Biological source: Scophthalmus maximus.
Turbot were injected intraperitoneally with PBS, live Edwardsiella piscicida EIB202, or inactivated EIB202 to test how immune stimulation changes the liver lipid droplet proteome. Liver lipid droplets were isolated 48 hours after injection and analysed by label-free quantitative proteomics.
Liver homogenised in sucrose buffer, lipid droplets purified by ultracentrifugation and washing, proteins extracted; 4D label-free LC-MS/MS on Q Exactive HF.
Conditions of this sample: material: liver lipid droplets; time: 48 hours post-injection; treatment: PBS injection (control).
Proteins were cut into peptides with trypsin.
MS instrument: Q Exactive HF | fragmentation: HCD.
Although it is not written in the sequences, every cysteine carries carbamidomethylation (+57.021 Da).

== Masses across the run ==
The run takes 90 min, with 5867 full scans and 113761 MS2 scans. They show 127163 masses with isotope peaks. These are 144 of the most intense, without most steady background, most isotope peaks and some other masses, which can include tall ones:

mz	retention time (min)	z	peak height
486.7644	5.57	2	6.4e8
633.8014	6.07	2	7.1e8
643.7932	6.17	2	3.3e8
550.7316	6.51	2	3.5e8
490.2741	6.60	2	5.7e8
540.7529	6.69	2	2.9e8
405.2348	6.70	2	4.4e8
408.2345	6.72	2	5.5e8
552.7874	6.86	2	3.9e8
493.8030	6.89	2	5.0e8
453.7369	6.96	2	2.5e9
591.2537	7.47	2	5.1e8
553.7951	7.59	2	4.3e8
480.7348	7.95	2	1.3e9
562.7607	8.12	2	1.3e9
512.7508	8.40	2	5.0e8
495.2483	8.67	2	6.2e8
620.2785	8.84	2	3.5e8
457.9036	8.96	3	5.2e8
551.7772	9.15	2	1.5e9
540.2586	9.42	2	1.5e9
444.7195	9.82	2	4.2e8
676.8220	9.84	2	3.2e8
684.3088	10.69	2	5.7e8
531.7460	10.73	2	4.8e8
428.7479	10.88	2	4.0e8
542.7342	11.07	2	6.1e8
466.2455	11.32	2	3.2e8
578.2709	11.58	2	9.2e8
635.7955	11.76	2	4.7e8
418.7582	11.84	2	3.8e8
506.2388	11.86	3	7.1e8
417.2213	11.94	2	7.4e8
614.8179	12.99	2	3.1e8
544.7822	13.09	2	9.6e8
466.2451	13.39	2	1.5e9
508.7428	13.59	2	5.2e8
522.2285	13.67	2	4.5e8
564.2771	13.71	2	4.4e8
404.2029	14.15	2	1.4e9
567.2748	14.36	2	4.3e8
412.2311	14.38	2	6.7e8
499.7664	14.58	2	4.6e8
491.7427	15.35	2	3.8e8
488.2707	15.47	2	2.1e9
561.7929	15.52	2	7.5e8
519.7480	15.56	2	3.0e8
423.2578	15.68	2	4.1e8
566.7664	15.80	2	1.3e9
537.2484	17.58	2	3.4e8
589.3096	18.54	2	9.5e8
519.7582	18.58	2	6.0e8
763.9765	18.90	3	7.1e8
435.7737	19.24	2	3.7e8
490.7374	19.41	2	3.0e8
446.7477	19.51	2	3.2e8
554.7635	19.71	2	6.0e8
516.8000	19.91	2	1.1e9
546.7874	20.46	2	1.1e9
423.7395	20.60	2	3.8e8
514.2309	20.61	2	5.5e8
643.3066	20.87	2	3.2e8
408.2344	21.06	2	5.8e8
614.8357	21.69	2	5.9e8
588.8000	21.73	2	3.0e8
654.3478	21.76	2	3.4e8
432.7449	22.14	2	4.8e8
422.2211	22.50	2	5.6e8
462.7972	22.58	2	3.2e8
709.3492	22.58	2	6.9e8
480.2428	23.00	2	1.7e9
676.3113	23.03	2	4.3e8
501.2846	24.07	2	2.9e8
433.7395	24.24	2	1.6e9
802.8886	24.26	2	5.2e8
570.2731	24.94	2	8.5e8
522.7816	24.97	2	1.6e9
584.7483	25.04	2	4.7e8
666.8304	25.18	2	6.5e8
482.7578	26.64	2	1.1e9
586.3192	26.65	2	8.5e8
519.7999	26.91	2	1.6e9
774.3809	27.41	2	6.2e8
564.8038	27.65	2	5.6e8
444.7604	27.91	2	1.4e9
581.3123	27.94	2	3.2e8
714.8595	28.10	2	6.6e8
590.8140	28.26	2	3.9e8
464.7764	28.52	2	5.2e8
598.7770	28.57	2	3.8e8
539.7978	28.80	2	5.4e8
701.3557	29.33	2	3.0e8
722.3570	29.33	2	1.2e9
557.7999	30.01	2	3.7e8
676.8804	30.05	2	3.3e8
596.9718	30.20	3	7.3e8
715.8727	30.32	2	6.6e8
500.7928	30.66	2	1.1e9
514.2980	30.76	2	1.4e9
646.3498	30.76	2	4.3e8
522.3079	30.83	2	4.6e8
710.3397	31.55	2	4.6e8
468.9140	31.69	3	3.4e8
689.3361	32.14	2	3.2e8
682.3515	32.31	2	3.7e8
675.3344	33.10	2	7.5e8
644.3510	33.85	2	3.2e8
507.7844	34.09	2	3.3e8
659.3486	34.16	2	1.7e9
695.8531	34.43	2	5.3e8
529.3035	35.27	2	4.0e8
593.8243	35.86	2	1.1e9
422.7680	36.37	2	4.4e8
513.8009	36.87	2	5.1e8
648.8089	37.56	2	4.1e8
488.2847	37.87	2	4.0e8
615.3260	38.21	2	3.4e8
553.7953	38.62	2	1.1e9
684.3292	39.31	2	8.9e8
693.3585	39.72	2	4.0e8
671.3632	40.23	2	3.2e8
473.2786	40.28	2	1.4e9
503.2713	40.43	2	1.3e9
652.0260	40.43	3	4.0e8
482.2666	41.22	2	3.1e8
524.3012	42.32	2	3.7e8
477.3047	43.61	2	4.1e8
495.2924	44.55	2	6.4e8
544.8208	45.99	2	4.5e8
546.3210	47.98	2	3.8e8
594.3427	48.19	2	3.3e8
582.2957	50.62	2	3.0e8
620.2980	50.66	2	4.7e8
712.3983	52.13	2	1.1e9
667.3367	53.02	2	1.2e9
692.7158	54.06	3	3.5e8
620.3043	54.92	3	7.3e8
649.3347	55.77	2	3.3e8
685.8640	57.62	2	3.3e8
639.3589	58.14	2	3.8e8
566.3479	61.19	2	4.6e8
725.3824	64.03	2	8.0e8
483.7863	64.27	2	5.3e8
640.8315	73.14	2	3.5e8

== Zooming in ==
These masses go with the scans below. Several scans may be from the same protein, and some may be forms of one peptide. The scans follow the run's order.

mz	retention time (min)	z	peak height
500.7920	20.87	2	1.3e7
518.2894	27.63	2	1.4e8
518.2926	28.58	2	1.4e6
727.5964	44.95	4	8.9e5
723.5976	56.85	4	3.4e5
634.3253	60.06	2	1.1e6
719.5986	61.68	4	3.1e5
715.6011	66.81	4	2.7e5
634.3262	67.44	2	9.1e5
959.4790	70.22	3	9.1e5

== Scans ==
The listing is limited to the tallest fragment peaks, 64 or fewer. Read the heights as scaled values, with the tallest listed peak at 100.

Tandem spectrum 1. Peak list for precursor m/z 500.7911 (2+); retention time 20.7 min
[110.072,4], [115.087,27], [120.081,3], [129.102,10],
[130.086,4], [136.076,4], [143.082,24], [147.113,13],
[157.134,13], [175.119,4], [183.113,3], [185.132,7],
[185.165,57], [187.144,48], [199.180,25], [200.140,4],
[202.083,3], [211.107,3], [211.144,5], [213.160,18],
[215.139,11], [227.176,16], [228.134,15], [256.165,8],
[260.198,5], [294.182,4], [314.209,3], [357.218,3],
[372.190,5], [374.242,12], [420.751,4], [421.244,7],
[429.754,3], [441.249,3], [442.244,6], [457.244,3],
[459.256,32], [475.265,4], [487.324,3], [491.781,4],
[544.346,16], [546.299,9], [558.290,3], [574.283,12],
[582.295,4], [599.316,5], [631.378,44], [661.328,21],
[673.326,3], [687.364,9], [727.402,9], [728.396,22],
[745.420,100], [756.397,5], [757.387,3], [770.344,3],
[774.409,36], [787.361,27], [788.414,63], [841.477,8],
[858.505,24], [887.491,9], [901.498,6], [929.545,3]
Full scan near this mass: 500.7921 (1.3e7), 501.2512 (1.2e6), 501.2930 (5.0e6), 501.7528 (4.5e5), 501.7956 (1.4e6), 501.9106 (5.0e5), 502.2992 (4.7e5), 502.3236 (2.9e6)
Candidate: AAINSGINLK [0.99]
From: Chemotaxin-like protein (SMAX5B_007218, A0A2U9CQK8)
Peak assignments: y1 at 147.113; y2 at 260.198; y3 at 374.242; y4 at 487.324; y5 at 544.346; y6 at 631.378; y7 at 745.420; y8 at 858.505; y8++ at 429.754; y9 at 929.545; b2 at 143.082; b3 at 256.165; b5 at 457.244; y1-H2O at 129.102; y1-NH3 at 130.086; y7-NH3 at 728.396; y8-NH3 at 841.477; y8-H2O++ at 420.751; y8-NH3++ at 421.244; a2 at 115.087; int(INSG) at 372.190
Further peaks fit a co-eluting peptide: VITLDPTNK (2+, m/z 500.79): b2 at 213.160; b3 at 314.209; y4 at 459.256; y5 at 574.283; y6 at 687.364; y7 at 788.414; y8 at 901.498

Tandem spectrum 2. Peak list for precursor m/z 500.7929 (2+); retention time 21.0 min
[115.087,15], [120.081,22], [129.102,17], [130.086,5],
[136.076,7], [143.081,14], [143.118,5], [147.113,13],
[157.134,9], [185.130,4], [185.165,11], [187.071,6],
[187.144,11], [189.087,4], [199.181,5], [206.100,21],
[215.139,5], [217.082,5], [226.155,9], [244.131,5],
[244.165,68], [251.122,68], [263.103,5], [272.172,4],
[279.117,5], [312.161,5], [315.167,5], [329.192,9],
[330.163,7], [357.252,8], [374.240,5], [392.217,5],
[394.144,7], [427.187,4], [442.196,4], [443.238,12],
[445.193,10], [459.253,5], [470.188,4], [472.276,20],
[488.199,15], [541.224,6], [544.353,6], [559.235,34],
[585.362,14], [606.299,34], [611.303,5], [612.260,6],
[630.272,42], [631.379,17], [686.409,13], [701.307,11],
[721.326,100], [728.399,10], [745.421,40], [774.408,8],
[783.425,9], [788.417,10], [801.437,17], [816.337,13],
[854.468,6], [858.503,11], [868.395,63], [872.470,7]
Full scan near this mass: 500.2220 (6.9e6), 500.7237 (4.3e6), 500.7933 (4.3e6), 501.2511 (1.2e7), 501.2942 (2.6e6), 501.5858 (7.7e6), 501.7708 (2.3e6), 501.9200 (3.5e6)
The same precursor as scan 1 and at about the same time. The peaks in common include scan 1's b2, y1, y3, y6, y7 and y8.
Candidate: AAINSGINLK [0.99]
From: Chemotaxin-like protein (SMAX5B_007218, A0A2U9CQK8)
Peak assignments: y1 at 147.113; y3 at 374.240; y6 at 631.379; y7 at 745.421; y8 at 858.503; b2 at 143.081; b9 at 854.468; y1-H2O at 129.102; y1-NH3 at 130.086; y7-NH3 at 728.399; a2 at 115.087
Further peaks fit a co-eluting peptide: KDEDAAADTIDIPK (3+, m/z 501.25): b2 at 244.131; y2 at 244.165; y3 at 357.252; y4 at 472.276; b4 at 488.199; b5 at 559.235; y5 at 585.362; b6 at 630.272; y6 at 686.409; b7 at 701.307; y7 at 801.437; b8 at 816.337; y8 at 872.470

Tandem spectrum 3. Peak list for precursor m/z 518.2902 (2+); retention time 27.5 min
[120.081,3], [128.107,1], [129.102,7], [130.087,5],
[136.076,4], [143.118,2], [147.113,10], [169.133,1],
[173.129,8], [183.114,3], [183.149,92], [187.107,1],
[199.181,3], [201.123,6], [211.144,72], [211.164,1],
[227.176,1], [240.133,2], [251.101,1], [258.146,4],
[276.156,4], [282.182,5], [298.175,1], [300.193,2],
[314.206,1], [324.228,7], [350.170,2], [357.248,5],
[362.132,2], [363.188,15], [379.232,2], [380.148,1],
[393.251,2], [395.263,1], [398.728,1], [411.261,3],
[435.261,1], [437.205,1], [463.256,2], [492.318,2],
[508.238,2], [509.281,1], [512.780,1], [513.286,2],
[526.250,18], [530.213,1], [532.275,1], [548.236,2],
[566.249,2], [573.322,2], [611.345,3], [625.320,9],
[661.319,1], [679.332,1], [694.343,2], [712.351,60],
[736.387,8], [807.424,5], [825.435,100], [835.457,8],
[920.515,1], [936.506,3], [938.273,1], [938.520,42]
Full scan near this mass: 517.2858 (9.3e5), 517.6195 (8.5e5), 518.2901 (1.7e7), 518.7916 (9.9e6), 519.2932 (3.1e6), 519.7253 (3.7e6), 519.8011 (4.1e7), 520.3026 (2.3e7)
Candidate: VTVYTDPLK [0.90]
From: Chemotaxin-like protein (SMAX5B_007218, A0A2U9CQK8)
Peak assignments: y1 at 147.113; y3 at 357.248; y5 at 573.322; y6 at 736.387; y7 at 835.457; y8 at 936.506; b2 at 201.123; b3 at 300.193; b4 at 463.256; b6 at 679.332; y1-H2O at 129.102; y1-NH3 at 130.087; b2-H2O at 183.114; b3-H2O at 282.182; b6-H2O at 661.319; a2 at 173.129; a4 at 435.261; parent-H2O++ at 509.281; Imm-Y at 136.076
Further peaks fit a co-eluting peptide: PLISVYSEK (2+, m/z 518.29): b2 at 211.144; y2 at 276.156; b3 at 324.228; y3 at 363.188; b4 at 411.261; y4 at 526.250; y5 at 625.320; y6 at 712.351; y7 at 825.435; y8 at 938.520

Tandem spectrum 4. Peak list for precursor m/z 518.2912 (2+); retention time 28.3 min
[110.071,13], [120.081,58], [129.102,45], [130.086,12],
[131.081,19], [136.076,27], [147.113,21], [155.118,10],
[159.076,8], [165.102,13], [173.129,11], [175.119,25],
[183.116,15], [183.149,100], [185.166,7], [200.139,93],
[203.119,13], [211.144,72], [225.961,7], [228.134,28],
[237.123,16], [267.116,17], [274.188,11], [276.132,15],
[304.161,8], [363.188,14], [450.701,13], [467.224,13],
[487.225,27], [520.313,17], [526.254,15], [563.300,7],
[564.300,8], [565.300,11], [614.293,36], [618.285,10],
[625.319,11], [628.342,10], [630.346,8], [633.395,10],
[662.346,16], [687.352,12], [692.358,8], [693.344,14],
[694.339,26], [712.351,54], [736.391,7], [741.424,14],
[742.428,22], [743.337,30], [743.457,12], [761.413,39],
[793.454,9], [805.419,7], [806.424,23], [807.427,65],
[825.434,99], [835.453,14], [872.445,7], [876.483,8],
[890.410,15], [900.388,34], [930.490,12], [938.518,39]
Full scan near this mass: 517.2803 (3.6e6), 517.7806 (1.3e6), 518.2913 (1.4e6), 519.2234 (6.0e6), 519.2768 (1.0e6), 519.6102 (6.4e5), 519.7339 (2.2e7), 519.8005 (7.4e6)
Candidate: PLISVYSEK [0.90]
From: Ribosomal protein L4 (RPL4, A0A8D3AUQ7)
Peak assignments: y1 at 147.113; y3 at 363.188; y4 at 526.254; y5 at 625.319; y6 at 712.351; y7 at 825.434; y8 at 938.518; b2 at 211.144; y1-H2O at 129.102; y1-NH3 at 130.086; y5-H2O++ at 304.161; y6-H2O at 694.339; y7-H2O at 807.427; a2 at 183.149; Imm-Y at 136.076

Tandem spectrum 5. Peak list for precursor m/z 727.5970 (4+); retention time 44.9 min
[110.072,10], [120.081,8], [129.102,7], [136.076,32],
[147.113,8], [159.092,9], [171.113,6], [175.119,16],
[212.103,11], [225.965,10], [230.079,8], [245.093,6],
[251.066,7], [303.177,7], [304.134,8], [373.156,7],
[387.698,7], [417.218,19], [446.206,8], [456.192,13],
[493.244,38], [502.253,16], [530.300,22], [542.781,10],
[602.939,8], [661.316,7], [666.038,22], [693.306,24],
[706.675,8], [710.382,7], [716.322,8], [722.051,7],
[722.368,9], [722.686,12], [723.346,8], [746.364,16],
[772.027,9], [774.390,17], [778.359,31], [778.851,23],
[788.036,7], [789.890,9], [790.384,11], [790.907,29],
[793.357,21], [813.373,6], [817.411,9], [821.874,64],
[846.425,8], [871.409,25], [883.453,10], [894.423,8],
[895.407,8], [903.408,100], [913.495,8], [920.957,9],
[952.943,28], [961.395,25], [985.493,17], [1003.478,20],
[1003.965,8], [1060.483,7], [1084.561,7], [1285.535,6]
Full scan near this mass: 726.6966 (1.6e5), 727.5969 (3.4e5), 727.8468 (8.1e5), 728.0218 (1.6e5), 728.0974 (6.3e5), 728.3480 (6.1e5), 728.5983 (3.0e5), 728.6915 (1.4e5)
Candidate: IGVMLPM(+31.99)QTVYSGITSHVHVQM(+15.99)CDR [0.20]; else IGVM(+31.99)LPMQTVYSGITSHVHVQM(+15.99)CDR [0.20]; else another sequence or form [0.60]
The fragments leave the site open.
From: Chemotaxin-like protein (SMAX5B_007218, A0A2U9CQK8), if the peptide is right
Peak assignments, assuming the first: y1 at 175.119; y7 at 961.395; y11++ at 693.306; y13++ at 778.359; y14++ at 821.874; y15++ at 903.408; y16++ at 952.943; b2 at 171.113; b7 at 774.390; y13-CH4SO++ at 746.364; y15-CH4SO++ at 871.409; b9-H2O at 985.493; b10-H2O at 1084.561; parent-NH3++++ at 723.346; Imm-H at 110.072; Imm-Y at 136.076

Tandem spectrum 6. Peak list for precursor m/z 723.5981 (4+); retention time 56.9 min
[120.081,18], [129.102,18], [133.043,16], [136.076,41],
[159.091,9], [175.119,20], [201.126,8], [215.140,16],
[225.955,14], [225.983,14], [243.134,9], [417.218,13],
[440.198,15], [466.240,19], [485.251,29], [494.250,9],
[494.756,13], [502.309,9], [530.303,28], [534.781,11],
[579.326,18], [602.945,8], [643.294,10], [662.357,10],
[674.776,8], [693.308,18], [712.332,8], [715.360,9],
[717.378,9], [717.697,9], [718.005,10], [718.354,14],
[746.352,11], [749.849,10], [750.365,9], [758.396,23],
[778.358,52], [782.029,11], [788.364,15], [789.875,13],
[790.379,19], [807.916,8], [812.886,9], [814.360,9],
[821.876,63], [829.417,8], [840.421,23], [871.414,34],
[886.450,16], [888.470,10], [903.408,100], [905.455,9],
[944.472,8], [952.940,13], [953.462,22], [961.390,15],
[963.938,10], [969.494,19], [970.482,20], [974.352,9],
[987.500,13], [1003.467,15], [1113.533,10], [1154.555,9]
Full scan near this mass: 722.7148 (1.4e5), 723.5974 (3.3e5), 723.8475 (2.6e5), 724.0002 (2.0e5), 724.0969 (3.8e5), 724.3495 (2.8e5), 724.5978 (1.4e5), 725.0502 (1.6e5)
Candidate: IGVM(+15.99)LPMQTVYSGITSHVHVQM(+15.99)CDR [0.98]
From: Chemotaxin-like protein (SMAX5B_007218, A0A2U9CQK8)
Peak assignments: y1 at 175.119; y11++ at 693.308; y12++ at 749.849; y13++ at 778.358; y14++ at 821.876; y15++ at 903.408; y16++ at 952.940; y17++ at 1003.467; b4 at 417.218; b5 at 530.303; b7 at 758.396; b8 at 886.450; b9 at 987.500; y14-CH4SO++ at 789.875; y15-CH4SO++ at 871.414; b9-H2O at 969.494; b9-NH3 at 970.482; a5 at 502.309; int(TV) at 201.126; int(IT) at 215.140; Imm-C(cam) at 133.043; Imm-Y at 136.076; y14-CH4SO++ iso1 at 790.379

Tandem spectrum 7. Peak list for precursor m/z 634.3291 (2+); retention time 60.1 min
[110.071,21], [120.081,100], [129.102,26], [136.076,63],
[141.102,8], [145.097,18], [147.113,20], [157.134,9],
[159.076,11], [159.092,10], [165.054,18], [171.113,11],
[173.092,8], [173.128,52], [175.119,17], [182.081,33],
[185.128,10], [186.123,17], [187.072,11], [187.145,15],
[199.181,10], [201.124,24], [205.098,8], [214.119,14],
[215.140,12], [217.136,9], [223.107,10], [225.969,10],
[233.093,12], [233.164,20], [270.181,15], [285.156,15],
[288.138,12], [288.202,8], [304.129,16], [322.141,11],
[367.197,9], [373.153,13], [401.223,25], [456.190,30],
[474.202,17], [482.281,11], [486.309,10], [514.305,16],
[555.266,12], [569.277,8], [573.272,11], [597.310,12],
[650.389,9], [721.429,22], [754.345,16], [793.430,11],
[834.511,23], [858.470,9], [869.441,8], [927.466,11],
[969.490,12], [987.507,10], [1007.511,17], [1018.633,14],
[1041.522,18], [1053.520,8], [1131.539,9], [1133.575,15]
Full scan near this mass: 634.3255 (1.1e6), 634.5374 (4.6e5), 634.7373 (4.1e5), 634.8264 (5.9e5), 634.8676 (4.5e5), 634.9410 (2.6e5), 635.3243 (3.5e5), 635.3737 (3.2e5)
Candidate: IGVMLPM(+15.99)QTVY [0.95]
From: Chemotaxin-like protein (SMAX5B_007218, A0A2U9CQK8)
Peak assignments: y1 at 182.081; y6 at 754.345; b2 at 171.113; b3 at 270.181; b4 at 401.223; b5 at 514.305; b9 at 987.507; b9-H2O at 969.490; a5 at 486.309; Imm-Y at 136.076

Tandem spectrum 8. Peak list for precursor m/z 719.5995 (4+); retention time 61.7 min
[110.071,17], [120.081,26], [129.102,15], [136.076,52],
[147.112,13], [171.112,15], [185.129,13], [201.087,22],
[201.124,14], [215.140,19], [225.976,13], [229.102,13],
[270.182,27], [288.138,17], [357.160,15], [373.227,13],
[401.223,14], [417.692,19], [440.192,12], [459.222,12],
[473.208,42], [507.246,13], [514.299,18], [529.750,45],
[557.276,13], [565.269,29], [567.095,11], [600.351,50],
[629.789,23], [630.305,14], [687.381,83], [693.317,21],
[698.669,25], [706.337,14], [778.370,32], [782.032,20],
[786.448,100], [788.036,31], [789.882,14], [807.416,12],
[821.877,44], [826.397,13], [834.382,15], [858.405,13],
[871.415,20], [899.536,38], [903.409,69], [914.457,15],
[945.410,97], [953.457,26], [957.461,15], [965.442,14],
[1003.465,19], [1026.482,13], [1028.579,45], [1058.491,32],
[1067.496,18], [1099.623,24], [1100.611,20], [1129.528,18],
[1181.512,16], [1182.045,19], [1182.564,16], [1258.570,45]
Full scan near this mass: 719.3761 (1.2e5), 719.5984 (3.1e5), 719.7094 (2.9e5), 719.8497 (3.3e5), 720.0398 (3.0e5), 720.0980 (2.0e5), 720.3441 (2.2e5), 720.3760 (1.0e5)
Against scan 6, this peptide measures about 15.99 Da lighter. The peaks in common include that scan's y14++, y15++ and y17++. Shifted by that mass: that scan's b4 to 401.223.
Candidate: IGVMLPMQTVYSGITSHVHVQM(+15.99)CDR [0.90]
From: Chemotaxin-like protein (SMAX5B_007218, A0A2U9CQK8)
Peak assignments: y14++ at 821.877; y15++ at 903.409; y17++ at 1003.465; y18++ at 1067.496; y20+++ at 788.036; b2 at 171.112; b3 at 270.182; b4 at 401.223; y14-CH4SO++ at 789.882; y15-CH4SO++ at 871.415; y18-H2O++ at 1058.491; a4 at 373.227; int(GVM) at 288.138; int(PMQ) at 357.160; int(PMQTV) at 557.276; Imm-H at 110.071; Imm-Y at 136.076
Further peaks fit a co-eluting peptide: SGIHSGDYQLAEIVSPGLWK (3+, m/z 719.70): y1 at 147.112; y5 at 600.351; y6 at 687.381; y7 at 786.448; y8 at 899.536; b9 at 945.410; y9 at 1028.579; y10 at 1099.623; b11 at 1129.528; b12 at 1258.570

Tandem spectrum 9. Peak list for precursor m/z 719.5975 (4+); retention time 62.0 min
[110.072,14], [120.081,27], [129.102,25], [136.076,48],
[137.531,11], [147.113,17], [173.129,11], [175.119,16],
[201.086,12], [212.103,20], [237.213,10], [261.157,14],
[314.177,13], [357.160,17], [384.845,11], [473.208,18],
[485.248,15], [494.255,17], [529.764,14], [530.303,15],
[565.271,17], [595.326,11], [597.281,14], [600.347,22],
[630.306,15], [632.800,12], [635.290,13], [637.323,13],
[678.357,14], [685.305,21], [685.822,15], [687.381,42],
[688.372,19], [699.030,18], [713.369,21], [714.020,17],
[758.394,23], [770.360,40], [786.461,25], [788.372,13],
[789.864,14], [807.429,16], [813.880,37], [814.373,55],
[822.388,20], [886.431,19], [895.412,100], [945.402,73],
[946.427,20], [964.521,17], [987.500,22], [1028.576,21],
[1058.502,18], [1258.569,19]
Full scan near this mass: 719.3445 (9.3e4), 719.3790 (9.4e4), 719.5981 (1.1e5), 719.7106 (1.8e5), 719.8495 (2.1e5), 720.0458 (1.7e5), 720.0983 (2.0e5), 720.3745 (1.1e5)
Compared with scan 6, the neutral mass is about 16.00 Da lighter. Shared peaks include scan 6's b5, b7, b9 and y1. Moved by the same mass, divided by the ion's charge: scan 6's y11++ to 685.305, y13++ to 770.360, y14++ to 813.880, y15++ to 895.412.
Candidate: IGVM(+15.99)LPMQTVYSGITSHVHVQMCDR [0.85]; else IGVMLPM(+15.99)QTVYSGITSHVHVQMCDR [0.05]
The fragments leave the site open.
From: Chemotaxin-like protein (SMAX5B_007218, A0A2U9CQK8)
Peak assignments, assuming the first: y1 at 175.119; y7 at 945.402; y7++ at 473.208; y11++ at 685.305; y13++ at 770.360; y14++ at 813.880; y15++ at 895.412; y15+++ at 597.281; y16+++ at 630.306; b5 at 530.303; b7 at 758.394; b9 at 987.500; int(PMQ) at 357.160; Imm-H at 110.072; Imm-Y at 136.076
Further peaks fit a co-eluting peptide: SGIHSGDYQLAEIVSPGLWK (3+, m/z 719.70): y1 at 147.113; y5 at 600.347; y6 at 687.381; y9 at 1028.576; b12 at 1258.569

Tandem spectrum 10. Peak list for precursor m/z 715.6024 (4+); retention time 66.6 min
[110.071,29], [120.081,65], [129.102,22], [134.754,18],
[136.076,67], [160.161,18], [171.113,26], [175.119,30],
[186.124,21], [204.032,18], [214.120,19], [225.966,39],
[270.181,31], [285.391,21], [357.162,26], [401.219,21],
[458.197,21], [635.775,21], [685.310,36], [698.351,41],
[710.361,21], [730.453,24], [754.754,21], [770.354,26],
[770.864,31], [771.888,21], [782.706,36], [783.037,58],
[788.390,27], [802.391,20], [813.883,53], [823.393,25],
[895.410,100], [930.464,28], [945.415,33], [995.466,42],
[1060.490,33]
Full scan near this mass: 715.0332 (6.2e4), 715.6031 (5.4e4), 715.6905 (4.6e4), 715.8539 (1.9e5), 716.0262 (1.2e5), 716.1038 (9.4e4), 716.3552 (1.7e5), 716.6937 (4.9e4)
Against scan 9, this peptide measures about 15.98 Da lighter. Shared peaks include scan 9's y1, y7, y11++, y13++, y14++ and y15++.
Candidate: IGVMLPMQTVYSGITSHVHVQMCDR [0.90]
From: Chemotaxin-like protein (SMAX5B_007218, A0A2U9CQK8)
Peak assignments: y1 at 175.119; y7 at 945.415; y11++ at 685.310; y13++ at 770.354; y14++ at 813.883; y15++ at 895.410; y17++ at 995.466; y20+++ at 782.706; b2 at 171.113; b3 at 270.181; b4 at 401.219; int(PMQ) at 357.162; Imm-H at 110.071; Imm-Y at 136.076; y20+++ iso1 at 783.037

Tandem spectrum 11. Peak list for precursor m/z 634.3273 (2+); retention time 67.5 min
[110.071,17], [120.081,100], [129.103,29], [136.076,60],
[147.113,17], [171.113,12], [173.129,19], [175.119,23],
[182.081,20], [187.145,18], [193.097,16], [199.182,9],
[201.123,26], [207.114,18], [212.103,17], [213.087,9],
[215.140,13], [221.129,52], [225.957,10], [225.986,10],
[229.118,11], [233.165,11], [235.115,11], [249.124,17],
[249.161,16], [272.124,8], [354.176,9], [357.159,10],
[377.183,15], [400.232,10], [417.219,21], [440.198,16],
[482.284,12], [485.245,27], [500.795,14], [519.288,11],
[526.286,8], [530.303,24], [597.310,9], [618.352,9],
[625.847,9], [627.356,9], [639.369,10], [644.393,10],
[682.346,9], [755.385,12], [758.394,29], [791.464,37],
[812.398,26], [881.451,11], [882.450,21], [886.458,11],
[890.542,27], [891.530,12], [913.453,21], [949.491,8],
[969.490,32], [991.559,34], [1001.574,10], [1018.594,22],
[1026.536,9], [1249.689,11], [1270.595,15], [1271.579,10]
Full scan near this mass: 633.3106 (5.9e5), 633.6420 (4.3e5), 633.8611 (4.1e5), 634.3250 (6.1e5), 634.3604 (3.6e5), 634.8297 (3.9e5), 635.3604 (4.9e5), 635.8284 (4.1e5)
Against scan 6, the neutral mass is about 1623.72 Da lighter. Recurring here: scan 6's b4, b5, b7 and b8.
Candidate: IGVM(+15.99)LPMQTVY [0.99]
From: Chemotaxin-like protein (SMAX5B_007218, A0A2U9CQK8)
Peak assignments: y1 at 182.081; b2 at 171.113; b4 at 417.219; b5 at 530.303; b6 at 627.356; b7 at 758.394; b8 at 886.458; b9-H2O at 969.490; Imm-Y at 136.076

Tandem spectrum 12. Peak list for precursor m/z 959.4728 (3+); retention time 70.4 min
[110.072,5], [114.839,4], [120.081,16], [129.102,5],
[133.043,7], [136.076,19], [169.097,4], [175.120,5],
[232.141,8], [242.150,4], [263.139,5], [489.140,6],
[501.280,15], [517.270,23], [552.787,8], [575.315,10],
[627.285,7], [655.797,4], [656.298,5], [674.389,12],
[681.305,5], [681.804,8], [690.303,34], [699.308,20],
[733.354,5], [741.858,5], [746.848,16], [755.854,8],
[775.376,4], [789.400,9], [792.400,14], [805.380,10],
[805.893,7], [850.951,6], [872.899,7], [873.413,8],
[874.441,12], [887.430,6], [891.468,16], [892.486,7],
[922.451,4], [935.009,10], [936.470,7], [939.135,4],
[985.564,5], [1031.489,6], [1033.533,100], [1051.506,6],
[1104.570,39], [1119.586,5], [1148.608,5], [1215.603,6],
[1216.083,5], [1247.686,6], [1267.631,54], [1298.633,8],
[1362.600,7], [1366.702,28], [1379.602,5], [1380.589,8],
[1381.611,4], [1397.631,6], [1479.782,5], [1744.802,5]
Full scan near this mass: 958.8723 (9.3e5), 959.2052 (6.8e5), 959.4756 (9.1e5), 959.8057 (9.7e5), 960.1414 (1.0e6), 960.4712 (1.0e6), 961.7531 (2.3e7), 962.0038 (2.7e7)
Candidate: QHQGLDIVCSDGSIVYAPFDVTLEGR [0.99]
From: Chemotaxin-like protein (SMAX5B_007218, A0A2U9CQK8)
Peak assignments: y1 at 175.120; y2 at 232.141; y5 at 575.315; y6 at 674.389; y7 at 789.400; y8 at 936.470; y9 at 1033.533; y9++ at 517.270; y10 at 1104.570; y10++ at 552.787; y11 at 1267.631; y12 at 1366.702; y13 at 1479.782; b7 at 792.400; b8 at 891.468; b9 at 1051.506; b11++ at 627.285; b12++ at 655.797; b13 at 1397.631; b13++ at 699.308; b14++ at 755.854; b15++ at 805.380; b17++ at 922.451; b7-NH3 at 775.376; b8-NH3 at 874.441; b13-H2O at 1379.602; b13-NH3 at 1380.589; b13-H2O++ at 690.303; b14-H2O++ at 746.848; int(AP) at 169.097; int(VY) at 263.139; Imm-H at 110.072; Imm-F at 120.081; Imm-C(cam) at 133.043; Imm-Y at 136.076; b12++ iso1 at 656.298

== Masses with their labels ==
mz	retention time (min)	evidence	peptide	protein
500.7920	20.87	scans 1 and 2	AAINSGINLK	Chemotaxin-like protein (A0A2U9CQK8)
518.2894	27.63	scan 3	VTVYTDPLK	Chemotaxin-like protein (A0A2U9CQK8)
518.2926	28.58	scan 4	PLISVYSEK	RPL4
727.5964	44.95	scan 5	IGVMLPM(+31.99)QTVYSGITSHVHVQM(+15.99)CDR (only a guess)	Chemotaxin-like protein (A0A2U9CQK8), if the peptide is right
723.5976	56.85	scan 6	IGVM(+15.99)LPMQTVYSGITSHVHVQM(+15.99)CDR	Chemotaxin-like protein (A0A2U9CQK8)
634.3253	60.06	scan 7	IGVMLPM(+15.99)QTVY	Chemotaxin-like protein (A0A2U9CQK8)
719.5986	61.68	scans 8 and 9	IGVMLPMQTVYSGITSHVHVQM(+15.99)CDR	Chemotaxin-like protein (A0A2U9CQK8)
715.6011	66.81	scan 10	IGVMLPMQTVYSGITSHVHVQMCDR	Chemotaxin-like protein (A0A2U9CQK8)
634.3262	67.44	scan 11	IGVM(+15.99)LPMQTVY	Chemotaxin-like protein (A0A2U9CQK8)
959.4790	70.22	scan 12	QHQGLDIVCSDGSIVYAPFDVTLEGR	Chemotaxin-like protein (A0A2U9CQK8)

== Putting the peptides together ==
- Scans 1, 2, 3, 6, 7, 8, 9, 10, 11 and 12: 5 peptides of Chemotaxin-like protein (SMAX5B_007218, A0A2U9CQK8). These scans cover residues 64-108 and 134-158 of its 165 residues. Scan 5 may belong here too.